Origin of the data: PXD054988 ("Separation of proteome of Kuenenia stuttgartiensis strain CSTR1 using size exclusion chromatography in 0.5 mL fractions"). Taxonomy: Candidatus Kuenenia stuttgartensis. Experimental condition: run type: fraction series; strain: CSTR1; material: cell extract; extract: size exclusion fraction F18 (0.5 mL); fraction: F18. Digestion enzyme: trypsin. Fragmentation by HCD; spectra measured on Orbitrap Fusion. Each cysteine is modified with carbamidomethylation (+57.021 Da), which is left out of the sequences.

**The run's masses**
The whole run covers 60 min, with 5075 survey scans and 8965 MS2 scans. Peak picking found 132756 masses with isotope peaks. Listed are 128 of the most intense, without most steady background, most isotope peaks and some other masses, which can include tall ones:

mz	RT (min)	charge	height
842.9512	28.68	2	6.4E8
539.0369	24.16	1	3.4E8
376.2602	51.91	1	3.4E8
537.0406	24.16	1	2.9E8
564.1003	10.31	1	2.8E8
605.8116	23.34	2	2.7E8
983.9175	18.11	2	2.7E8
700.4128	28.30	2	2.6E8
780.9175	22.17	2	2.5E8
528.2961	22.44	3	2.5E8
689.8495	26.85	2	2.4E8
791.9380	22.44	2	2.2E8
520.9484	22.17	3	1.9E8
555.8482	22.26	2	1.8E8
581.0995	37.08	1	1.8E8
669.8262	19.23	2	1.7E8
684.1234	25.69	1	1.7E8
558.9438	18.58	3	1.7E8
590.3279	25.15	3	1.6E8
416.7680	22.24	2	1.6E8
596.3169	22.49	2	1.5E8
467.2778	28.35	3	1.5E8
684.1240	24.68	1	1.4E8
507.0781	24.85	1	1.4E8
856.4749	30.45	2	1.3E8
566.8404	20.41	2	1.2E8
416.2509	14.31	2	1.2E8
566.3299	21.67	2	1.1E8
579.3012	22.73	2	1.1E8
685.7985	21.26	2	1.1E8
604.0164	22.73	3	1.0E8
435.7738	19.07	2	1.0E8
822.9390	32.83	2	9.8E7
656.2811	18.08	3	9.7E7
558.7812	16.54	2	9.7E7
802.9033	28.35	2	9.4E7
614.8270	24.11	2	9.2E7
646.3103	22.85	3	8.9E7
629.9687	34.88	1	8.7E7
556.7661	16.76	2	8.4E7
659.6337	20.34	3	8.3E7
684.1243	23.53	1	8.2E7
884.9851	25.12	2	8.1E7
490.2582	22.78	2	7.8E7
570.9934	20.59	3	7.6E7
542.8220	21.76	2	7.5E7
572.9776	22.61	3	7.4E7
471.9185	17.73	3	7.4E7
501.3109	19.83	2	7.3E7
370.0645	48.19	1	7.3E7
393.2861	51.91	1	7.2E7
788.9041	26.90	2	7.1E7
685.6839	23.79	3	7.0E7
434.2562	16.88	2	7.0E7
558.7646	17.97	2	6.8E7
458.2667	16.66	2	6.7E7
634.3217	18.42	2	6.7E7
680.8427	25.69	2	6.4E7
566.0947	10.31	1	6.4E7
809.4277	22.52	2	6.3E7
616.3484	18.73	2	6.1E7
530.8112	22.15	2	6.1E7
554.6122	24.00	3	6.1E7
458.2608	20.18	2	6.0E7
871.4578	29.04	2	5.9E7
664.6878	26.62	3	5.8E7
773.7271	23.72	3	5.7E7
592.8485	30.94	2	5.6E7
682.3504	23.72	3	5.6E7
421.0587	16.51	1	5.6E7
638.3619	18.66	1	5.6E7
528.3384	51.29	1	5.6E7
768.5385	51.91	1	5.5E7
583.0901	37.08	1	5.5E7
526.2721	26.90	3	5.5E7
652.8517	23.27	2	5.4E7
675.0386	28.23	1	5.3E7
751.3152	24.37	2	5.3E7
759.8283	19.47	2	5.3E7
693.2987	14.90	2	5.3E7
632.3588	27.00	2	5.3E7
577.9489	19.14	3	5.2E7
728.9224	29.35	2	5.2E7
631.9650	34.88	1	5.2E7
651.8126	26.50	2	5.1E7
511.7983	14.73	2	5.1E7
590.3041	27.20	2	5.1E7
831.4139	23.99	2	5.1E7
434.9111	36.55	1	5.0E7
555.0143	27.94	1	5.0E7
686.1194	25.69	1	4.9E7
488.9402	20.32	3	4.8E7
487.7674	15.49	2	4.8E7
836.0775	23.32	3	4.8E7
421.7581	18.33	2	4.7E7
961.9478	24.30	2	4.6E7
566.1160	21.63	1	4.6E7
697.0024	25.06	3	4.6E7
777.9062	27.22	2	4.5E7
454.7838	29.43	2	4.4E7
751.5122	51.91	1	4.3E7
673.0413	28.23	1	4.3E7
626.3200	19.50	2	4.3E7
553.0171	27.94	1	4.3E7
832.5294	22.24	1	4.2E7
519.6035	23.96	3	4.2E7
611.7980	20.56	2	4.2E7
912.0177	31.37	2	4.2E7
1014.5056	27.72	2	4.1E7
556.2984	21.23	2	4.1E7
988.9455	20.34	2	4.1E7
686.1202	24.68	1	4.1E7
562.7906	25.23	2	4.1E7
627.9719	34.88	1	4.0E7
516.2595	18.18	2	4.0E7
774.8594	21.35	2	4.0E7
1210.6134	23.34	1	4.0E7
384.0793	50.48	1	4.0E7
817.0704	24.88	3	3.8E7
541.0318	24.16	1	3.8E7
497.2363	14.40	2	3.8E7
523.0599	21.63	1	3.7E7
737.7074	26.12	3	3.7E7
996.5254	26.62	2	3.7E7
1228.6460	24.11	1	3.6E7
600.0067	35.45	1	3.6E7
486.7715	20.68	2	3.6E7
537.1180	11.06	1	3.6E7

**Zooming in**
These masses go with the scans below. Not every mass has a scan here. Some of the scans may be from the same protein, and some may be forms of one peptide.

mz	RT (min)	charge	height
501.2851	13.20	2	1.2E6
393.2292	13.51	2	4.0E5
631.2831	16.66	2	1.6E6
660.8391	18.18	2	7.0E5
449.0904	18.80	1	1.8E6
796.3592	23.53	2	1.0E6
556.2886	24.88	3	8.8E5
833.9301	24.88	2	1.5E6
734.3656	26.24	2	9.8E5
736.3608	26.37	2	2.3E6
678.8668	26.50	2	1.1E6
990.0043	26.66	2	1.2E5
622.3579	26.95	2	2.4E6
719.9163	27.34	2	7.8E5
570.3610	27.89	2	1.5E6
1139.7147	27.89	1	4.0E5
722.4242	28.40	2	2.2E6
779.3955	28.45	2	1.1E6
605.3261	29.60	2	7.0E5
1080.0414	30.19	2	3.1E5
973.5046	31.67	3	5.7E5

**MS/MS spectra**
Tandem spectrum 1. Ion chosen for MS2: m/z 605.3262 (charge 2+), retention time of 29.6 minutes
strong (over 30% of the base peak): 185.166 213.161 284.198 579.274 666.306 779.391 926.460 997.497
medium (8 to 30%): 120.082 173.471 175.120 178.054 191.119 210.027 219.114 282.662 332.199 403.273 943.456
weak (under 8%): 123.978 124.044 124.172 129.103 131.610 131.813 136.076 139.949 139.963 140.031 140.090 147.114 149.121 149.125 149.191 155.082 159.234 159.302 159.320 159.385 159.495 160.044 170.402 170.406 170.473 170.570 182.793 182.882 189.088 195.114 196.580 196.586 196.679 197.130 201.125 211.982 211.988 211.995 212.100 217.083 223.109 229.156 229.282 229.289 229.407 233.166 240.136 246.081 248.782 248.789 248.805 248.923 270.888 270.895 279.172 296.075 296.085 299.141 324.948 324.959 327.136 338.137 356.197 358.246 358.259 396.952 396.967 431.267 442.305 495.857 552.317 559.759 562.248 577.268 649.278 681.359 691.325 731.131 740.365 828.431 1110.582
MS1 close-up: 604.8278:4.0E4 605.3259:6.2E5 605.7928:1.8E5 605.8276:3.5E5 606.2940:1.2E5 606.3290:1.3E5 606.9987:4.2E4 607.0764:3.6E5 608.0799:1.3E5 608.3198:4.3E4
Ions assigned: 175.12 = y1 +R; 579.27 = y4 +PFC; 666.31 = y5 +S; 779.39 = y6 +I; 926.46 = y7 +F; 997.50 = y8 +A; 1110.58 = y9 +L; 213.16 = b2 +VL; 284.20 = b3 +A; 431.27 = b4 +F; 562.25 = y4-NH3; 649.28 = y5-NH3; 185.17 = a2; 403.27 = a4; 191.12 = internal AF-CO; 201.13 = internal IS; 219.11 = internal AF; 332.20 = internal LAF; 120.08 = immonium F
Proposed sequence: VLAFISPFCR - 0.99
From: N-Acetylneuraminate cytidylyltransferase (KsCSTR_47500, A0A6G7GY43, Kuenenia stuttgartiensis)

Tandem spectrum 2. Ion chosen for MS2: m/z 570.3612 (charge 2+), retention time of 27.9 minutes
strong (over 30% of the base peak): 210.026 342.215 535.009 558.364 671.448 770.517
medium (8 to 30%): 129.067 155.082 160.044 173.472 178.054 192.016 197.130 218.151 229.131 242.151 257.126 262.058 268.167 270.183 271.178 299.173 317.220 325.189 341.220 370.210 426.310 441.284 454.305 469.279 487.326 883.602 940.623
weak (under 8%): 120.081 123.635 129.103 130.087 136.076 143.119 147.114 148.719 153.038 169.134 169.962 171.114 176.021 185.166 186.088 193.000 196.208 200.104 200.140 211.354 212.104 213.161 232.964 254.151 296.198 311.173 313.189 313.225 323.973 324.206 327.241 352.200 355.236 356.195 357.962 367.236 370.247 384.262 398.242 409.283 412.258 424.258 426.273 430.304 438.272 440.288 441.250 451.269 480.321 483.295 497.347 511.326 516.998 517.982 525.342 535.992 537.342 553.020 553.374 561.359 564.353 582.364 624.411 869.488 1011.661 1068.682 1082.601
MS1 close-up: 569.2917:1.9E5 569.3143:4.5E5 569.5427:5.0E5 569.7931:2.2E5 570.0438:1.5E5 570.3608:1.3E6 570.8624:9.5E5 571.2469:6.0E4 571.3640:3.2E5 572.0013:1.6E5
Ions assigned: 147.11 = y1 +K; 218.15 = y2 +A; 317.22 = y3 +V; 430.30 = y4 +L; 487.33 = y5 +G; 558.36 = y6 +A; 671.45 = y7 +L; 770.52 = y8 +V; 883.60 = y9 +L; 940.62 = y10 +G; 1011.66 = y11 +A; 1068.68 = y12 +G; 129.07 = b2 +AG; 200.10 = b3 +A; 257.13 = b4 +G; 370.21 = b5 +L; 469.28 = b6 +V; 582.36 = b7 +L; 129.10 = y1-H2O; 130.09 = y1-NH3; 200.14 = y2-H2O; 352.20 = b5-H2O; 451.27 = b6-H2O; 564.35 = b7-H2O; 229.13 = a4; 342.22 = a5; 441.28 = a6; 561.36 = precursor-H2O++; 143.12 = internal GL-CO; 171.11 = internal GL; 185.17 = internal LV-CO; 186.09 = internal GAG; 213.16 = internal LV; 242.15 = internal AGL; 270.18 = internal GLV; 299.17 = internal GAGL; 341.22 = internal AGLV; 355.24 = internal LAGL
Proposed sequence: AGAGLVLAGLVAK - 0.99
From: UDP-N-acetylglucosamine 1-carboxyvinyltransferase (murA, A0A2C9CCM4, Kuenenia stuttgartiensis)

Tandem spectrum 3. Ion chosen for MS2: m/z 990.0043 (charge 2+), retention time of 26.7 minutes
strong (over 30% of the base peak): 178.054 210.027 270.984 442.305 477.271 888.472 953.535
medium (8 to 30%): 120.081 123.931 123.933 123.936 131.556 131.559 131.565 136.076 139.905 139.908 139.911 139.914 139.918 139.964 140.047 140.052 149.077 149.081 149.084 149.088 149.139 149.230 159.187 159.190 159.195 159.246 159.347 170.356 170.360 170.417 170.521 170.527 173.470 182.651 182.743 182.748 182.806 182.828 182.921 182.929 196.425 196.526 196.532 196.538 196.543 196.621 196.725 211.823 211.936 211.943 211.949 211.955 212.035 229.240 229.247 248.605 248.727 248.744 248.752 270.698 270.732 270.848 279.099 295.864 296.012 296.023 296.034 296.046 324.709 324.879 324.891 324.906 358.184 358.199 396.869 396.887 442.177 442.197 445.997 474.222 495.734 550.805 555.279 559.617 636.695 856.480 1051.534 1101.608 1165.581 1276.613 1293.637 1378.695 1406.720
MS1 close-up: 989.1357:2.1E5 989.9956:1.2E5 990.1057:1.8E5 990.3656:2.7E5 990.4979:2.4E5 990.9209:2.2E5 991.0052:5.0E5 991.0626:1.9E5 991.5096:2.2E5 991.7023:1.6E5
Ions assigned: 888.47 = y8; 1051.53 = y9 +Y; 1165.58 = y10 +N; 1293.64 = y11 +Q; 1406.72 = y12 +I; 474.22 = b5; 1276.61 = y11-NH3; 555.28 = b6-H2O; 136.08 = immonium Y
Proposed sequence: TSIGDVIQNYPETESVVK - 0.90
From: DUF1858 domain-containing protein (kuste2773, Q1Q0K3, Kuenenia stuttgartiensis)

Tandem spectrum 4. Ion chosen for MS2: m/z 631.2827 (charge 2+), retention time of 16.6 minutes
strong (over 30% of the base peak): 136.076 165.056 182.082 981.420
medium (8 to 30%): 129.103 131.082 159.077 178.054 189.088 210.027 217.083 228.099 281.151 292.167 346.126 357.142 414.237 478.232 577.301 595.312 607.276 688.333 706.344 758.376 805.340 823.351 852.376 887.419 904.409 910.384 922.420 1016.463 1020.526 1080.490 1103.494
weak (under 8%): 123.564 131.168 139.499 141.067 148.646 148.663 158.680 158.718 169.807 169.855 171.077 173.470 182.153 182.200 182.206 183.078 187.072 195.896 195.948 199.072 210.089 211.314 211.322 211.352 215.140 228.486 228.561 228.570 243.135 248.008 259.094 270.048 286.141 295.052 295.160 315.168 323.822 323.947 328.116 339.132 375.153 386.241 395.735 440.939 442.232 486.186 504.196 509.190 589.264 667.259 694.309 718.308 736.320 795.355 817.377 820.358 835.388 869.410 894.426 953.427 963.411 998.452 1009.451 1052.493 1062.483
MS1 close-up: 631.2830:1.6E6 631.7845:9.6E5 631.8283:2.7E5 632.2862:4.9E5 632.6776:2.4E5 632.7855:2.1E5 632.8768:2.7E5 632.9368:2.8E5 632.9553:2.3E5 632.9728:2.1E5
Ions assigned: 887.42 = y7; 1016.46 = y8 +E; 129.10 = y1-H2O; 292.17 = y2-H2O; 869.41 = y7-H2O; 998.45 = y8-H2O; 136.08 = immonium Y
Proposed sequence: NMEIFEGMYK - 0.30
From: Uncharacterized protein (KsCSTR_39520, Q1PUK3, Kuenenia stuttgartiensis), if the peptide is right

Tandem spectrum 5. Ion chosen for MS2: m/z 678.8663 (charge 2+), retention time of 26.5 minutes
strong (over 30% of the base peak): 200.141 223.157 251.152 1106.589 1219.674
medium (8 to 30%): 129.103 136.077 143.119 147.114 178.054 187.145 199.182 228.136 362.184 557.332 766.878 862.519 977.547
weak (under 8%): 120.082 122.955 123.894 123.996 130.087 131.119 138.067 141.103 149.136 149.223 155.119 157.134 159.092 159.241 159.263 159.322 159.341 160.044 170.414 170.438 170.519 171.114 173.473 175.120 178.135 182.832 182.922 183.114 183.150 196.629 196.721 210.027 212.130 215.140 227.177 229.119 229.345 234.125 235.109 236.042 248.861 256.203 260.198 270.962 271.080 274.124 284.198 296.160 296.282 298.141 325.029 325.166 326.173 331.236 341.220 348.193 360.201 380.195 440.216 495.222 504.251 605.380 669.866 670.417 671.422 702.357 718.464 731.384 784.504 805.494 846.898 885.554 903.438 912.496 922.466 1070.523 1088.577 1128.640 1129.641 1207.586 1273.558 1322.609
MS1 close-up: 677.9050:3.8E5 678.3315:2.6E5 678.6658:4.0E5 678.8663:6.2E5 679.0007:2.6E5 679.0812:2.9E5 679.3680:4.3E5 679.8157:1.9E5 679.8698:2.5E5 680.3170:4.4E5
Ions assigned: 175.12 = y1 +R; 605.38 = y5; 718.46 = y6 +L; 805.49 = y7 +S; 862.52 = y8 +G; 977.55 = y9 +D; 1106.59 = y10 +E; 1219.67 = y11 +I; 251.15 = b2 +HI; 380.20 = b3 +E; 495.22 = b4 +D; 922.47 = b9; 1088.58 = y10-H2O; 362.18 = b3-H2O; 223.16 = a2; 669.87 = precursor-H2O++; 143.12 = internal LG-CO; 171.11 = internal LG; 199.18 = internal II-CO; 227.18 = internal II; 284.20 = internal LGI; 120.08 = immonium F
Proposed sequence: HIEDGSLGIIFR - 0.99
From: UDP-N-acetylglucosamine 1-carboxyvinyltransferase (murA, A0A2C9CCM4, Kuenenia stuttgartiensis)

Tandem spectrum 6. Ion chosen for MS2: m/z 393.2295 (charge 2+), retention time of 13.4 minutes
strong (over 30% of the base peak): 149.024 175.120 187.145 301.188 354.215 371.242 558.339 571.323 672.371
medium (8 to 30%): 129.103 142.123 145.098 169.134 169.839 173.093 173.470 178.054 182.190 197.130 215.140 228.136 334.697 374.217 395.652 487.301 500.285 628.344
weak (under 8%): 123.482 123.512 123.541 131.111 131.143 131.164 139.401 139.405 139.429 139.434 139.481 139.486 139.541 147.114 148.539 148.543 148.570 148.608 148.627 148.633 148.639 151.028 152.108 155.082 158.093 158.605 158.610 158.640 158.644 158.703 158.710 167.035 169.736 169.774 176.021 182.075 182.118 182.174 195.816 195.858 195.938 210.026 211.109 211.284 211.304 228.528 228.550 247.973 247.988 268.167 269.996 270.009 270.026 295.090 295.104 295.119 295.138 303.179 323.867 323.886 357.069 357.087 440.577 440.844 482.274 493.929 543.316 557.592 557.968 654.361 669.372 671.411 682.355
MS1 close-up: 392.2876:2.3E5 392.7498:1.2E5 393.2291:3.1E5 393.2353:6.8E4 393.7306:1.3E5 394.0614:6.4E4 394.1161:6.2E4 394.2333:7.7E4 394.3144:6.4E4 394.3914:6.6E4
Ions assigned: 175.12 = y1 +R; 371.24 = y3 +PV; 500.29 = y4 +E; 571.32 = y5 +A; 672.37 = y6 +T; 215.14 = b2 +IT; 158.09 = y1-NH3; 354.22 = y3-NH3; 482.27 = y4-H2O; 654.36 = y6-H2O; 197.13 = b2-H2O; 268.17 = b3-H2O; 187.15 = a2
Proposed sequence: ITAEPVR - 0.99
From: Ribonuclease BN (rbn, Q1PZY4, Kuenenia stuttgartiensis)

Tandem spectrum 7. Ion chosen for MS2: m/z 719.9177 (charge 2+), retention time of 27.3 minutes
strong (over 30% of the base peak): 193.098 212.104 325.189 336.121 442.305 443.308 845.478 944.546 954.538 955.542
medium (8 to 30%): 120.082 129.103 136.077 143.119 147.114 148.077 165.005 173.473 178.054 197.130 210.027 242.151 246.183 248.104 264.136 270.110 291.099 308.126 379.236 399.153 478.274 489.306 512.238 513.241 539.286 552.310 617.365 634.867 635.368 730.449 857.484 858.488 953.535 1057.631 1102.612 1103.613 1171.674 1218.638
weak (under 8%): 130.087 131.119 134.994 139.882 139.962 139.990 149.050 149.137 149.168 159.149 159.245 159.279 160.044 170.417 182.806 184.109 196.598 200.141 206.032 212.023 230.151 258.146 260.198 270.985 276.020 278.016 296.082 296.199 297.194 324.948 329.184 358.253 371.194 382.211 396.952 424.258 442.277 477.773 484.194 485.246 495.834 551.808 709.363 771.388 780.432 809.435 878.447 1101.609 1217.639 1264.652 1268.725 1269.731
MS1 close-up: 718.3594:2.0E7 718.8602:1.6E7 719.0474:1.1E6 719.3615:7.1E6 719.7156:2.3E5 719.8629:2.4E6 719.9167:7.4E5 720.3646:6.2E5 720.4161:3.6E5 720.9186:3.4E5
Ions assigned: 147.11 = y1 +K; 260.20 = y2 +I; 489.31 = y4 +TQ; 617.37 = y5 +Q; 730.45 = y6 +I; 845.48 = y7 +D; 944.55 = y8 +V; 1057.63 = y9 +I; 1171.67 = y10 +N; 1268.73 = y11 +P; 634.87 = y11++; 382.21 = b4; 129.10 = y1-H2O; 130.09 = y1-NH3; 478.27 = b5-NH3; 143.12 = a2; 635.37 = y11++ isotope; 1269.73 = y11 isotope
Proposed sequence: GIPNIVDIQTQIK - 0.99
From: UDP-N-acetylglucosamine 1-carboxyvinyltransferase (murA, A0A2C9CCM4, Kuenenia stuttgartiensis)

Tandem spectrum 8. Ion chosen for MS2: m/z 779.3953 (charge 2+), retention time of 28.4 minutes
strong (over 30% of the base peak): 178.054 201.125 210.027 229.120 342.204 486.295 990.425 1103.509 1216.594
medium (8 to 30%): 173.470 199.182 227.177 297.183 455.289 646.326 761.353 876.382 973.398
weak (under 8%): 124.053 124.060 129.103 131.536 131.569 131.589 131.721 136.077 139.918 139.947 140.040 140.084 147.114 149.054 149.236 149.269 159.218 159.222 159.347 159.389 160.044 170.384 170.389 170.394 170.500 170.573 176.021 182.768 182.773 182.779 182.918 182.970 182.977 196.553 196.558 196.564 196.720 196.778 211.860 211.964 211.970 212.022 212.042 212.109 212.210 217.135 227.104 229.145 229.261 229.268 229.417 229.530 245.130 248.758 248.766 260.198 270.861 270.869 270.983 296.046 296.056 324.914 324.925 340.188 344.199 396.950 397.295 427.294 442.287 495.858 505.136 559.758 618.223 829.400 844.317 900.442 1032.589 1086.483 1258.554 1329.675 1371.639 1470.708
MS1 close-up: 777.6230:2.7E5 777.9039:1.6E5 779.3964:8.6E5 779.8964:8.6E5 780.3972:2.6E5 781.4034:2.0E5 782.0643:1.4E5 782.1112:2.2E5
Ions assigned: 147.11 = y1 +K; 260.20 = y2 +L; 486.30 = y4 +PE; 646.33 = y5 +C; 761.35 = y6 +D; 876.38 = y7 +D; 990.43 = y8 +N; 1103.51 = y9 +I; 1216.59 = y10 +I; 1329.68 = y11 +L; 229.12 = b2 +DL; 342.20 = b3 +L; 455.29 = b4 +I; 129.10 = y1-H2O; 973.40 = y8-NH3; 1086.48 = y9-NH3; 201.13 = a2; 427.29 = a4; 199.18 = internal LL-CO; 227.10 = internal PE; 227.18 = internal LL; 340.19 = internal PEL; 505.14 = internal NDDC
Proposed sequence: DLLIINDDCPELK - 0.99
From: UDP-N-acetylmuramate--L-alanine ligase (murC, Q1PW22, Kuenenia stuttgartiensis)
Further peaks fit a co-eluting peptide: VGTTYPFVVLDNEAGMEHLSR (3+), giving 829.40 = y7; 900.44 = y8; 1258.55 = y11; 1371.64 = y12; 1470.71 = y13

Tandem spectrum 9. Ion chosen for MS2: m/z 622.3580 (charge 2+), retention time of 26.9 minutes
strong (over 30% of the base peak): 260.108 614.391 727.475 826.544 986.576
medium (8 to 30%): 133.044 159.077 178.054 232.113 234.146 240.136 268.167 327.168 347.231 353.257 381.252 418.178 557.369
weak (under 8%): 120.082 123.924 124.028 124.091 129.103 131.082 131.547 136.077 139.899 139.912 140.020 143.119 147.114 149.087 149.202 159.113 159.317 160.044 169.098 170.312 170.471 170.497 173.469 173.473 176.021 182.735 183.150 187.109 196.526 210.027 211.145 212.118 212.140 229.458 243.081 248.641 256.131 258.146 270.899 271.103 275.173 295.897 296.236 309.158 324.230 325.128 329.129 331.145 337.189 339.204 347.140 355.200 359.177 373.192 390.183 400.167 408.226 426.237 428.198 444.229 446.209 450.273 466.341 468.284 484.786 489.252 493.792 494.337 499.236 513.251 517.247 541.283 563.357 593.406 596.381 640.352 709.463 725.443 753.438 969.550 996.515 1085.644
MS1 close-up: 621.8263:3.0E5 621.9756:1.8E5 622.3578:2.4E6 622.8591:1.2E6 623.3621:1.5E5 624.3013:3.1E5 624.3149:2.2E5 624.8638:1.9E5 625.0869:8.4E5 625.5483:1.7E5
Ions assigned: 147.11 = y1 +K; 234.15 = y2 +S; 347.23 = y3 +L; 557.37 = y5 +PL; 614.39 = y6 +G; 727.48 = y7 +L; 826.54 = y8 +V; 986.58 = y9 +C; 493.79 = y9++; 1085.64 = y10 +V; 159.08 = b2 +AS; 258.15 = b3 +V; 418.18 = b4 +C; 517.25 = b5 +V; 129.10 = y1-H2O; 596.38 = y6-H2O; 709.46 = y7-H2O; 969.55 = y9-NH3; 484.79 = y9-H2O++; 240.14 = b3-H2O; 400.17 = b4-H2O; 499.24 = b5-H2O; 131.08 = a2; 390.18 = a4; 489.25 = a5; 159.11 = internal SV-CO; 169.10 = internal SV-H2O; 183.15 = internal PL-CO; 187.11 = internal SV; 211.15 = internal PL; 232.11 = internal VC-CO; 260.11 = internal VC; 268.17 = internal LGP; 324.23 = internal PLL; 329.13 = internal SVC-H2O; 347.14 = internal SVC; 359.18 = internal VCV; 373.19 = internal CVL; 381.25 = internal LGPL; 446.21 = internal SVCV; 133.04 = immonium C(cam)
Proposed sequence: ASVCVLGPLLSK - 0.99
From: UDP-N-acetylglucosamine 1-carboxyvinyltransferase (murA, A0A2C9CCM4, Kuenenia stuttgartiensis)

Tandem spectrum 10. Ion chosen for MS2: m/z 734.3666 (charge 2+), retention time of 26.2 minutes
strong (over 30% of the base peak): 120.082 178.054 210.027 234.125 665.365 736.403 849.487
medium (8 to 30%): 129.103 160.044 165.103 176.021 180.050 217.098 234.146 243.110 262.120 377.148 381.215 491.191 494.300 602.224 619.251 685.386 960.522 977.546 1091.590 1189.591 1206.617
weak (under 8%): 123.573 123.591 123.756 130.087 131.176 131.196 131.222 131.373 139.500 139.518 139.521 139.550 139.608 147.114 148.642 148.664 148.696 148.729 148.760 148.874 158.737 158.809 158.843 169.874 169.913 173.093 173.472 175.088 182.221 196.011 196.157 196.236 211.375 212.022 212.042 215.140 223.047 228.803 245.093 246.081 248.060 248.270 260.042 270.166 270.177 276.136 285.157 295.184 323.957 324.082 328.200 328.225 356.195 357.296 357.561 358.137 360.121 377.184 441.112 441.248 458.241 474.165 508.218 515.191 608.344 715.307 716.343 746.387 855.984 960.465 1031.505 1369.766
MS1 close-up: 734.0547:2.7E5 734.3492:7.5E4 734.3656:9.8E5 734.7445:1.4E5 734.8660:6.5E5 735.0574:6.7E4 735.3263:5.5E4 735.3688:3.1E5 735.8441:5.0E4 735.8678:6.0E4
Ions assigned: 147.11 = y1 +K; 234.15 = y2 +S; 381.22 = y3 +F; 494.30 = y4 +I; 608.34 = y5 +N; 665.37 = y6 +G; 736.40 = y7 +A; 849.49 = y8 +I; 977.55 = y9 +Q; 1091.59 = y10 +N; 1206.62 = y11 +D; 262.12 = b2 +NF; 377.15 = b3 +D; 491.19 = b4 +N; 619.25 = b5 +Q; 129.10 = y1-H2O; 130.09 = y1-NH3; 960.52 = y9-NH3; 1189.59 = y11-NH3; 245.09 = b2-NH3; 360.12 = b3-NH3; 474.17 = b4-NH3; 602.22 = b5-NH3; 715.31 = b6-NH3; 234.13 = a2; 243.11 = internal NQ; 285.16 = internal GNI; 356.20 = internal NQI; 358.14 = internal DNQ; 120.08 = immonium F
Proposed sequence: NFDNQIAGNIFSK - 0.99
From: UDP-N-acetylmuramate--L-alanine ligase (murC, Q1PW22, Kuenenia stuttgartiensis)

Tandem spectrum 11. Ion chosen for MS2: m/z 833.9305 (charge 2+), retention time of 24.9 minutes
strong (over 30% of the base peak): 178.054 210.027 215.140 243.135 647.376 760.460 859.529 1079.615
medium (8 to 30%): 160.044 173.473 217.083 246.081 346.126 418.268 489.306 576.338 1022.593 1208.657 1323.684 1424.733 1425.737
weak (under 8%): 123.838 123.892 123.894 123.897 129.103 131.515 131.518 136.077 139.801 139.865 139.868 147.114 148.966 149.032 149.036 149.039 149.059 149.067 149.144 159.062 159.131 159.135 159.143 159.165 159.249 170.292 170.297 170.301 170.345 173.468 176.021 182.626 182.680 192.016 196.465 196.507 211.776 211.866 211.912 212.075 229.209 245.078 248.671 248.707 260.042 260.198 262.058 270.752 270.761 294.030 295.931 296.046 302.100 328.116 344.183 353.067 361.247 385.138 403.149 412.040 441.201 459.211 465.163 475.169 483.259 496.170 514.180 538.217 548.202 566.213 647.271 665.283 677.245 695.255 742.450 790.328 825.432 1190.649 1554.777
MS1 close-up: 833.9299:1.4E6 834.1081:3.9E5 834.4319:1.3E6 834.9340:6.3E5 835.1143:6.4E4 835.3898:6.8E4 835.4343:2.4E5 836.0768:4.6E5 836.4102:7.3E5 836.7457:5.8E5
Ions assigned: 147.11 = y1 +K; 260.20 = y2 +L; 361.25 = y3 +T; 418.27 = y4 +G; 489.31 = y5 +A; 576.34 = y6 +S; 647.38 = y7 +A; 760.46 = y8 +I; 859.53 = y9 +V; 1022.59 = y10 +Y; 1079.62 = y11 +G; 1208.66 = y12 +E; 1323.68 = y13 +D; 1424.73 = y14 +T; 243.14 = b2 +IE; 344.18 = b3 +T; 459.21 = b4 +D; 129.10 = y1-H2O; 742.45 = y8-H2O; 1190.65 = y12-H2O; 441.20 = b4-H2O; 790.33 = b7-H2O; 215.14 = a2; 217.08 = internal TD; 245.08 = internal DE; 302.10 = internal DEG; 328.12 = internal ETD-H2O; 346.13 = internal ETD; 403.15 = internal TDEG; 465.16 = internal DEGY; 475.17 = internal ETDE; 136.08 = immonium Y; 1425.74 = y14 isotope
Proposed sequence: IETDEGYVIASAGTLK - 0.99
From: UDP-N-acetylglucosamine 1-carboxyvinyltransferase (murA, A0A2C9CCM4, Kuenenia stuttgartiensis)

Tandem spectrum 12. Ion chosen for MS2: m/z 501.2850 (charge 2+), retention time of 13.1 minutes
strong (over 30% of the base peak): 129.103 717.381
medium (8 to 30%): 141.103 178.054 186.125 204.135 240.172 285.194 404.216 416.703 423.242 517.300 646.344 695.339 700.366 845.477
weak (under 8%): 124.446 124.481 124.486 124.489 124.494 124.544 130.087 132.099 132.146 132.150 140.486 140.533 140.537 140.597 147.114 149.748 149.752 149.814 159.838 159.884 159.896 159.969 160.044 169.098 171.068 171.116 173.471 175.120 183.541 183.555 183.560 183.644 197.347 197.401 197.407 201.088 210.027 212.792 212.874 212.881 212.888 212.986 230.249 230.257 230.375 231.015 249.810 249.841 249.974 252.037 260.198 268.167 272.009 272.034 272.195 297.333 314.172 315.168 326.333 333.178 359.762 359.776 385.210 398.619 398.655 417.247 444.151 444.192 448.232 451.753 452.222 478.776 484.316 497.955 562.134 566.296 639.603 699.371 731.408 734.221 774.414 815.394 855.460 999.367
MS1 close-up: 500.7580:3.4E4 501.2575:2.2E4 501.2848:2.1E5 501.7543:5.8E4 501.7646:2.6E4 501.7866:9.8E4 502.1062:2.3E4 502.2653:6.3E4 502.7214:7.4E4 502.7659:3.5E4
Ions assigned: 147.11 = y1 +K; 260.20 = y2 +L; 517.30 = y4 +EQ; 186.13 = b2 +KG; 855.46 = b8; 129.10 = y1-H2O; 130.09 = y1-NH3; 169.10 = b2-NH3
Proposed sequence: KGGELEQLK - 0.45
From: Uncharacterized protein (KSMBR1_0710, A0A2C9CBY3, Kuenenia stuttgartiensis), if the peptide is right

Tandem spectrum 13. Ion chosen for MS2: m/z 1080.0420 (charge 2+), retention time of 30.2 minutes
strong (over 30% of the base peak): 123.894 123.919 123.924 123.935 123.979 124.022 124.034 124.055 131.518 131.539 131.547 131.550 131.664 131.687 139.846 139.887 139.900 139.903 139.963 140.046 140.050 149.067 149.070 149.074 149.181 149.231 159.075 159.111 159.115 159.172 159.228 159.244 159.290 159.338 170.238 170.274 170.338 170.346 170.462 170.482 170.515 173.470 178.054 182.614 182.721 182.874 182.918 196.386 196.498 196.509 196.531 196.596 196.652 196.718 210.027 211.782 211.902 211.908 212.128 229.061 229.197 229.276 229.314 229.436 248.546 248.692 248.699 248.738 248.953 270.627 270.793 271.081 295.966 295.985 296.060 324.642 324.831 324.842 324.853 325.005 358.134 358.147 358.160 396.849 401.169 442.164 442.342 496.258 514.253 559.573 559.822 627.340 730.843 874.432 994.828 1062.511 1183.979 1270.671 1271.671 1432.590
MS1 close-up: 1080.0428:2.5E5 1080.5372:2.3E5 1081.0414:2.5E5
Ions assigned: 874.43 = y8; 1062.51 = y10 +ST; 401.17 = b4; 514.25 = b5 +I; 627.34 = b6 +I
Proposed sequence: AAEEIILDEISTGAQNDIEK - 0.90
From: ATP-dependent zinc metalloprotease FtsH (ftsH, Q1Q1F6, Kuenenia stuttgartiensis)

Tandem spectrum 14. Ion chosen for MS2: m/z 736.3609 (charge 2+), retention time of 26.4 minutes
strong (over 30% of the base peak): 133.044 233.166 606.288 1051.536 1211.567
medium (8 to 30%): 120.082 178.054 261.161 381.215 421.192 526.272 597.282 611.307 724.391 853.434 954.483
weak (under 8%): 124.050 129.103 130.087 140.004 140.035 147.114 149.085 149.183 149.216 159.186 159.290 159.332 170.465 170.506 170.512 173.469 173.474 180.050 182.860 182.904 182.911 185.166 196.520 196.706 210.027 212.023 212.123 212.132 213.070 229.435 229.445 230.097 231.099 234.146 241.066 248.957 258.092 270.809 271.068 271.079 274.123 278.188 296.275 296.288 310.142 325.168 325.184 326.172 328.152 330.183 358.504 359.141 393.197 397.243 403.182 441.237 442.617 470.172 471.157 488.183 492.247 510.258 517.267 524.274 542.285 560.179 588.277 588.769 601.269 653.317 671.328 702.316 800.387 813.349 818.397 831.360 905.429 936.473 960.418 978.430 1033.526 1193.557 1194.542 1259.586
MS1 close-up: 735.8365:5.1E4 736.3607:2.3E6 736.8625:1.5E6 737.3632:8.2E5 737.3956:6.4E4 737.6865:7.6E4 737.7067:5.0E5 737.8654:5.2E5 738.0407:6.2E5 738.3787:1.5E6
Ions assigned: none
Proposed sequence: no confident match

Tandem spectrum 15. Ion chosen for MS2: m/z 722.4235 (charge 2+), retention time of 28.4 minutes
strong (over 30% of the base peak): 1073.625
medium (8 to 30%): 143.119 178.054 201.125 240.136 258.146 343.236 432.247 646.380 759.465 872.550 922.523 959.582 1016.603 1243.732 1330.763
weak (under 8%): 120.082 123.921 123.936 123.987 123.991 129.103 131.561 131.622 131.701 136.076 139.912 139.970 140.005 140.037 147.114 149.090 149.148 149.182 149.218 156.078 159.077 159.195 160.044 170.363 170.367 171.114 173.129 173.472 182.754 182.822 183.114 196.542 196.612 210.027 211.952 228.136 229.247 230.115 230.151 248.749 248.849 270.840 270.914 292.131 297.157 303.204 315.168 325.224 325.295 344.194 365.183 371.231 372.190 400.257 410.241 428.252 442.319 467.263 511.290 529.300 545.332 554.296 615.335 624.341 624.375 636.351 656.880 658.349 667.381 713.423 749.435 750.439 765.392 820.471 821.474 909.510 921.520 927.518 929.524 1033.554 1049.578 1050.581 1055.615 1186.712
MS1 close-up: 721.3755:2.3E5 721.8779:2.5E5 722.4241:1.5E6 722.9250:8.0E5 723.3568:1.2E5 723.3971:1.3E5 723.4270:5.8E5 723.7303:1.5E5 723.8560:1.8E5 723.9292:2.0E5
Ions assigned: 147.11 = y1 +K; 303.20 = y3 +GV; 432.25 = y4 +E; 545.33 = y5 +I; 646.38 = y6 +T; 759.47 = y7 +L; 872.55 = y8 +I; 959.58 = y9 +S; 1016.60 = y10 +G; 1073.63 = y11 +G; 1186.71 = y12 +I; 1243.73 = y13 +G; 1330.76 = y14 +S; 201.13 = b2 +IS; 258.15 = b3 +G; 371.23 = b4 +I; 428.25 = b5 +G; 129.10 = y1-H2O; 1055.62 = y11-H2O; 656.88 = y14-H2O++; 183.11 = b2-H2O; 240.14 = b3-H2O; 410.24 = b5-H2O; 467.26 = b6-H2O; 554.30 = b7-H2O; 667.38 = b8-H2O; 173.13 = a2; 230.15 = a3; 343.24 = a4; 400.26 = a5; 713.42 = precursor-H2O++; 143.12 = internal GI-CO; 171.11 = internal GI; 228.14 = internal GIG; 315.17 = internal SGIG
Proposed sequence: ISGIGGSILTIEGVK - 0.99
From: UDP-N-acetylglucosamine 1-carboxyvinyltransferase (murA, A0A2C9CCM4, Kuenenia stuttgartiensis)

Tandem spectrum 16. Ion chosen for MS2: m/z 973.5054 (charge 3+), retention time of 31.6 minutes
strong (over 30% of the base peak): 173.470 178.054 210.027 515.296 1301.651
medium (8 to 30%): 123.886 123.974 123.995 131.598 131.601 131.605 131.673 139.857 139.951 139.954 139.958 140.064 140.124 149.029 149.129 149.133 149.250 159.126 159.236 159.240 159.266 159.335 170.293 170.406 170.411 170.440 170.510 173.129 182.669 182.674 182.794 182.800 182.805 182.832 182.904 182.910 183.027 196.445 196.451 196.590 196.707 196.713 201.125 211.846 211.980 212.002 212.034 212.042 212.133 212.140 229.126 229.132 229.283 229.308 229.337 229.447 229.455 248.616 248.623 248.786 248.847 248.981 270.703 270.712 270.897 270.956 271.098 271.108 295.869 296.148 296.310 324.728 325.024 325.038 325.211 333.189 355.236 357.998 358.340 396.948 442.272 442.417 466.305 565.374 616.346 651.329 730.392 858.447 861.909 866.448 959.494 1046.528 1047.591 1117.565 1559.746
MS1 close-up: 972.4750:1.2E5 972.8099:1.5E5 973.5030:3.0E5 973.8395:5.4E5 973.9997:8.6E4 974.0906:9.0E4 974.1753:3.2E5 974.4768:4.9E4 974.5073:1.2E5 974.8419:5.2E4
Ions assigned: none
Proposed sequence: no confident match

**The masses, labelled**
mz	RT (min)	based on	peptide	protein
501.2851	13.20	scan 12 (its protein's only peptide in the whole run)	KGGELEQLK (only a guess)	Uncharacterized protein (A0A2C9CBY3), if the peptide is right (rests on one peptide)
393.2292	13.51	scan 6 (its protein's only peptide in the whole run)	ITAEPVR	rbn (rests on one peptide)
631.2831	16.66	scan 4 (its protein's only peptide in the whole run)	NMEIFEGMYK (only a guess)	Uncharacterized protein (Q1PUK3), if the peptide is right (rests on one peptide)
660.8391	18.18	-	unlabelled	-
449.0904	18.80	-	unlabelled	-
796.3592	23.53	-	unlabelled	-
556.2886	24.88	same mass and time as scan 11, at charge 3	IETDEGYVIASAGTLK	murA
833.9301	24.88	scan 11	IETDEGYVIASAGTLK	murA
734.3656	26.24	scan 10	NFDNQIAGNIFSK	murC
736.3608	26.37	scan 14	unlabelled	-
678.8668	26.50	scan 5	HIEDGSLGIIFR	murA
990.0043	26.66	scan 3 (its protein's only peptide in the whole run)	TSIGDVIQNYPETESVVK	DUF1858 domain-containing protein (Q1Q0K3) (rests on one peptide)
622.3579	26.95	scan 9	ASVCVLGPLLSK	murA
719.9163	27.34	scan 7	GIPNIVDIQTQIK	murA
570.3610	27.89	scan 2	AGAGLVLAGLVAK	murA
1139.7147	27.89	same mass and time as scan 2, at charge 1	AGAGLVLAGLVAK	murA
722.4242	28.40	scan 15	ISGIGGSILTIEGVK	murA
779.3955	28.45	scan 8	DLLIINDDCPELK	murC
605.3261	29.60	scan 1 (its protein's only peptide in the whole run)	VLAFISPFCR	N-Acetylneuraminate cytidylyltransferase (A0A6G7GY43) (rests on one peptide)
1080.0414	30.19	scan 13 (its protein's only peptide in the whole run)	AAEEIILDEISTGAQNDIEK	ftsH (rests on one peptide)
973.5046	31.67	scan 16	unlabelled	-

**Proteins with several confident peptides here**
- Scans 2, 5, 7, 9, 11 and 15: 6 peptides of UDP-N-acetylglucosamine 1-carboxyvinyltransferase (murA, A0A2C9CCM4, Kuenenia stuttgartiensis). These scans cover residues 43-55, 66-77, 97-108, 141-156, 212-226 and 378-390 of its 424 residues.
- Scans 8 and 10: 2 peptides of UDP-N-acetylmuramate--L-alanine ligase (murC, Q1PW22, Kuenenia stuttgartiensis). These scans cover residues 46-58 and 222-234 of its 471 residues.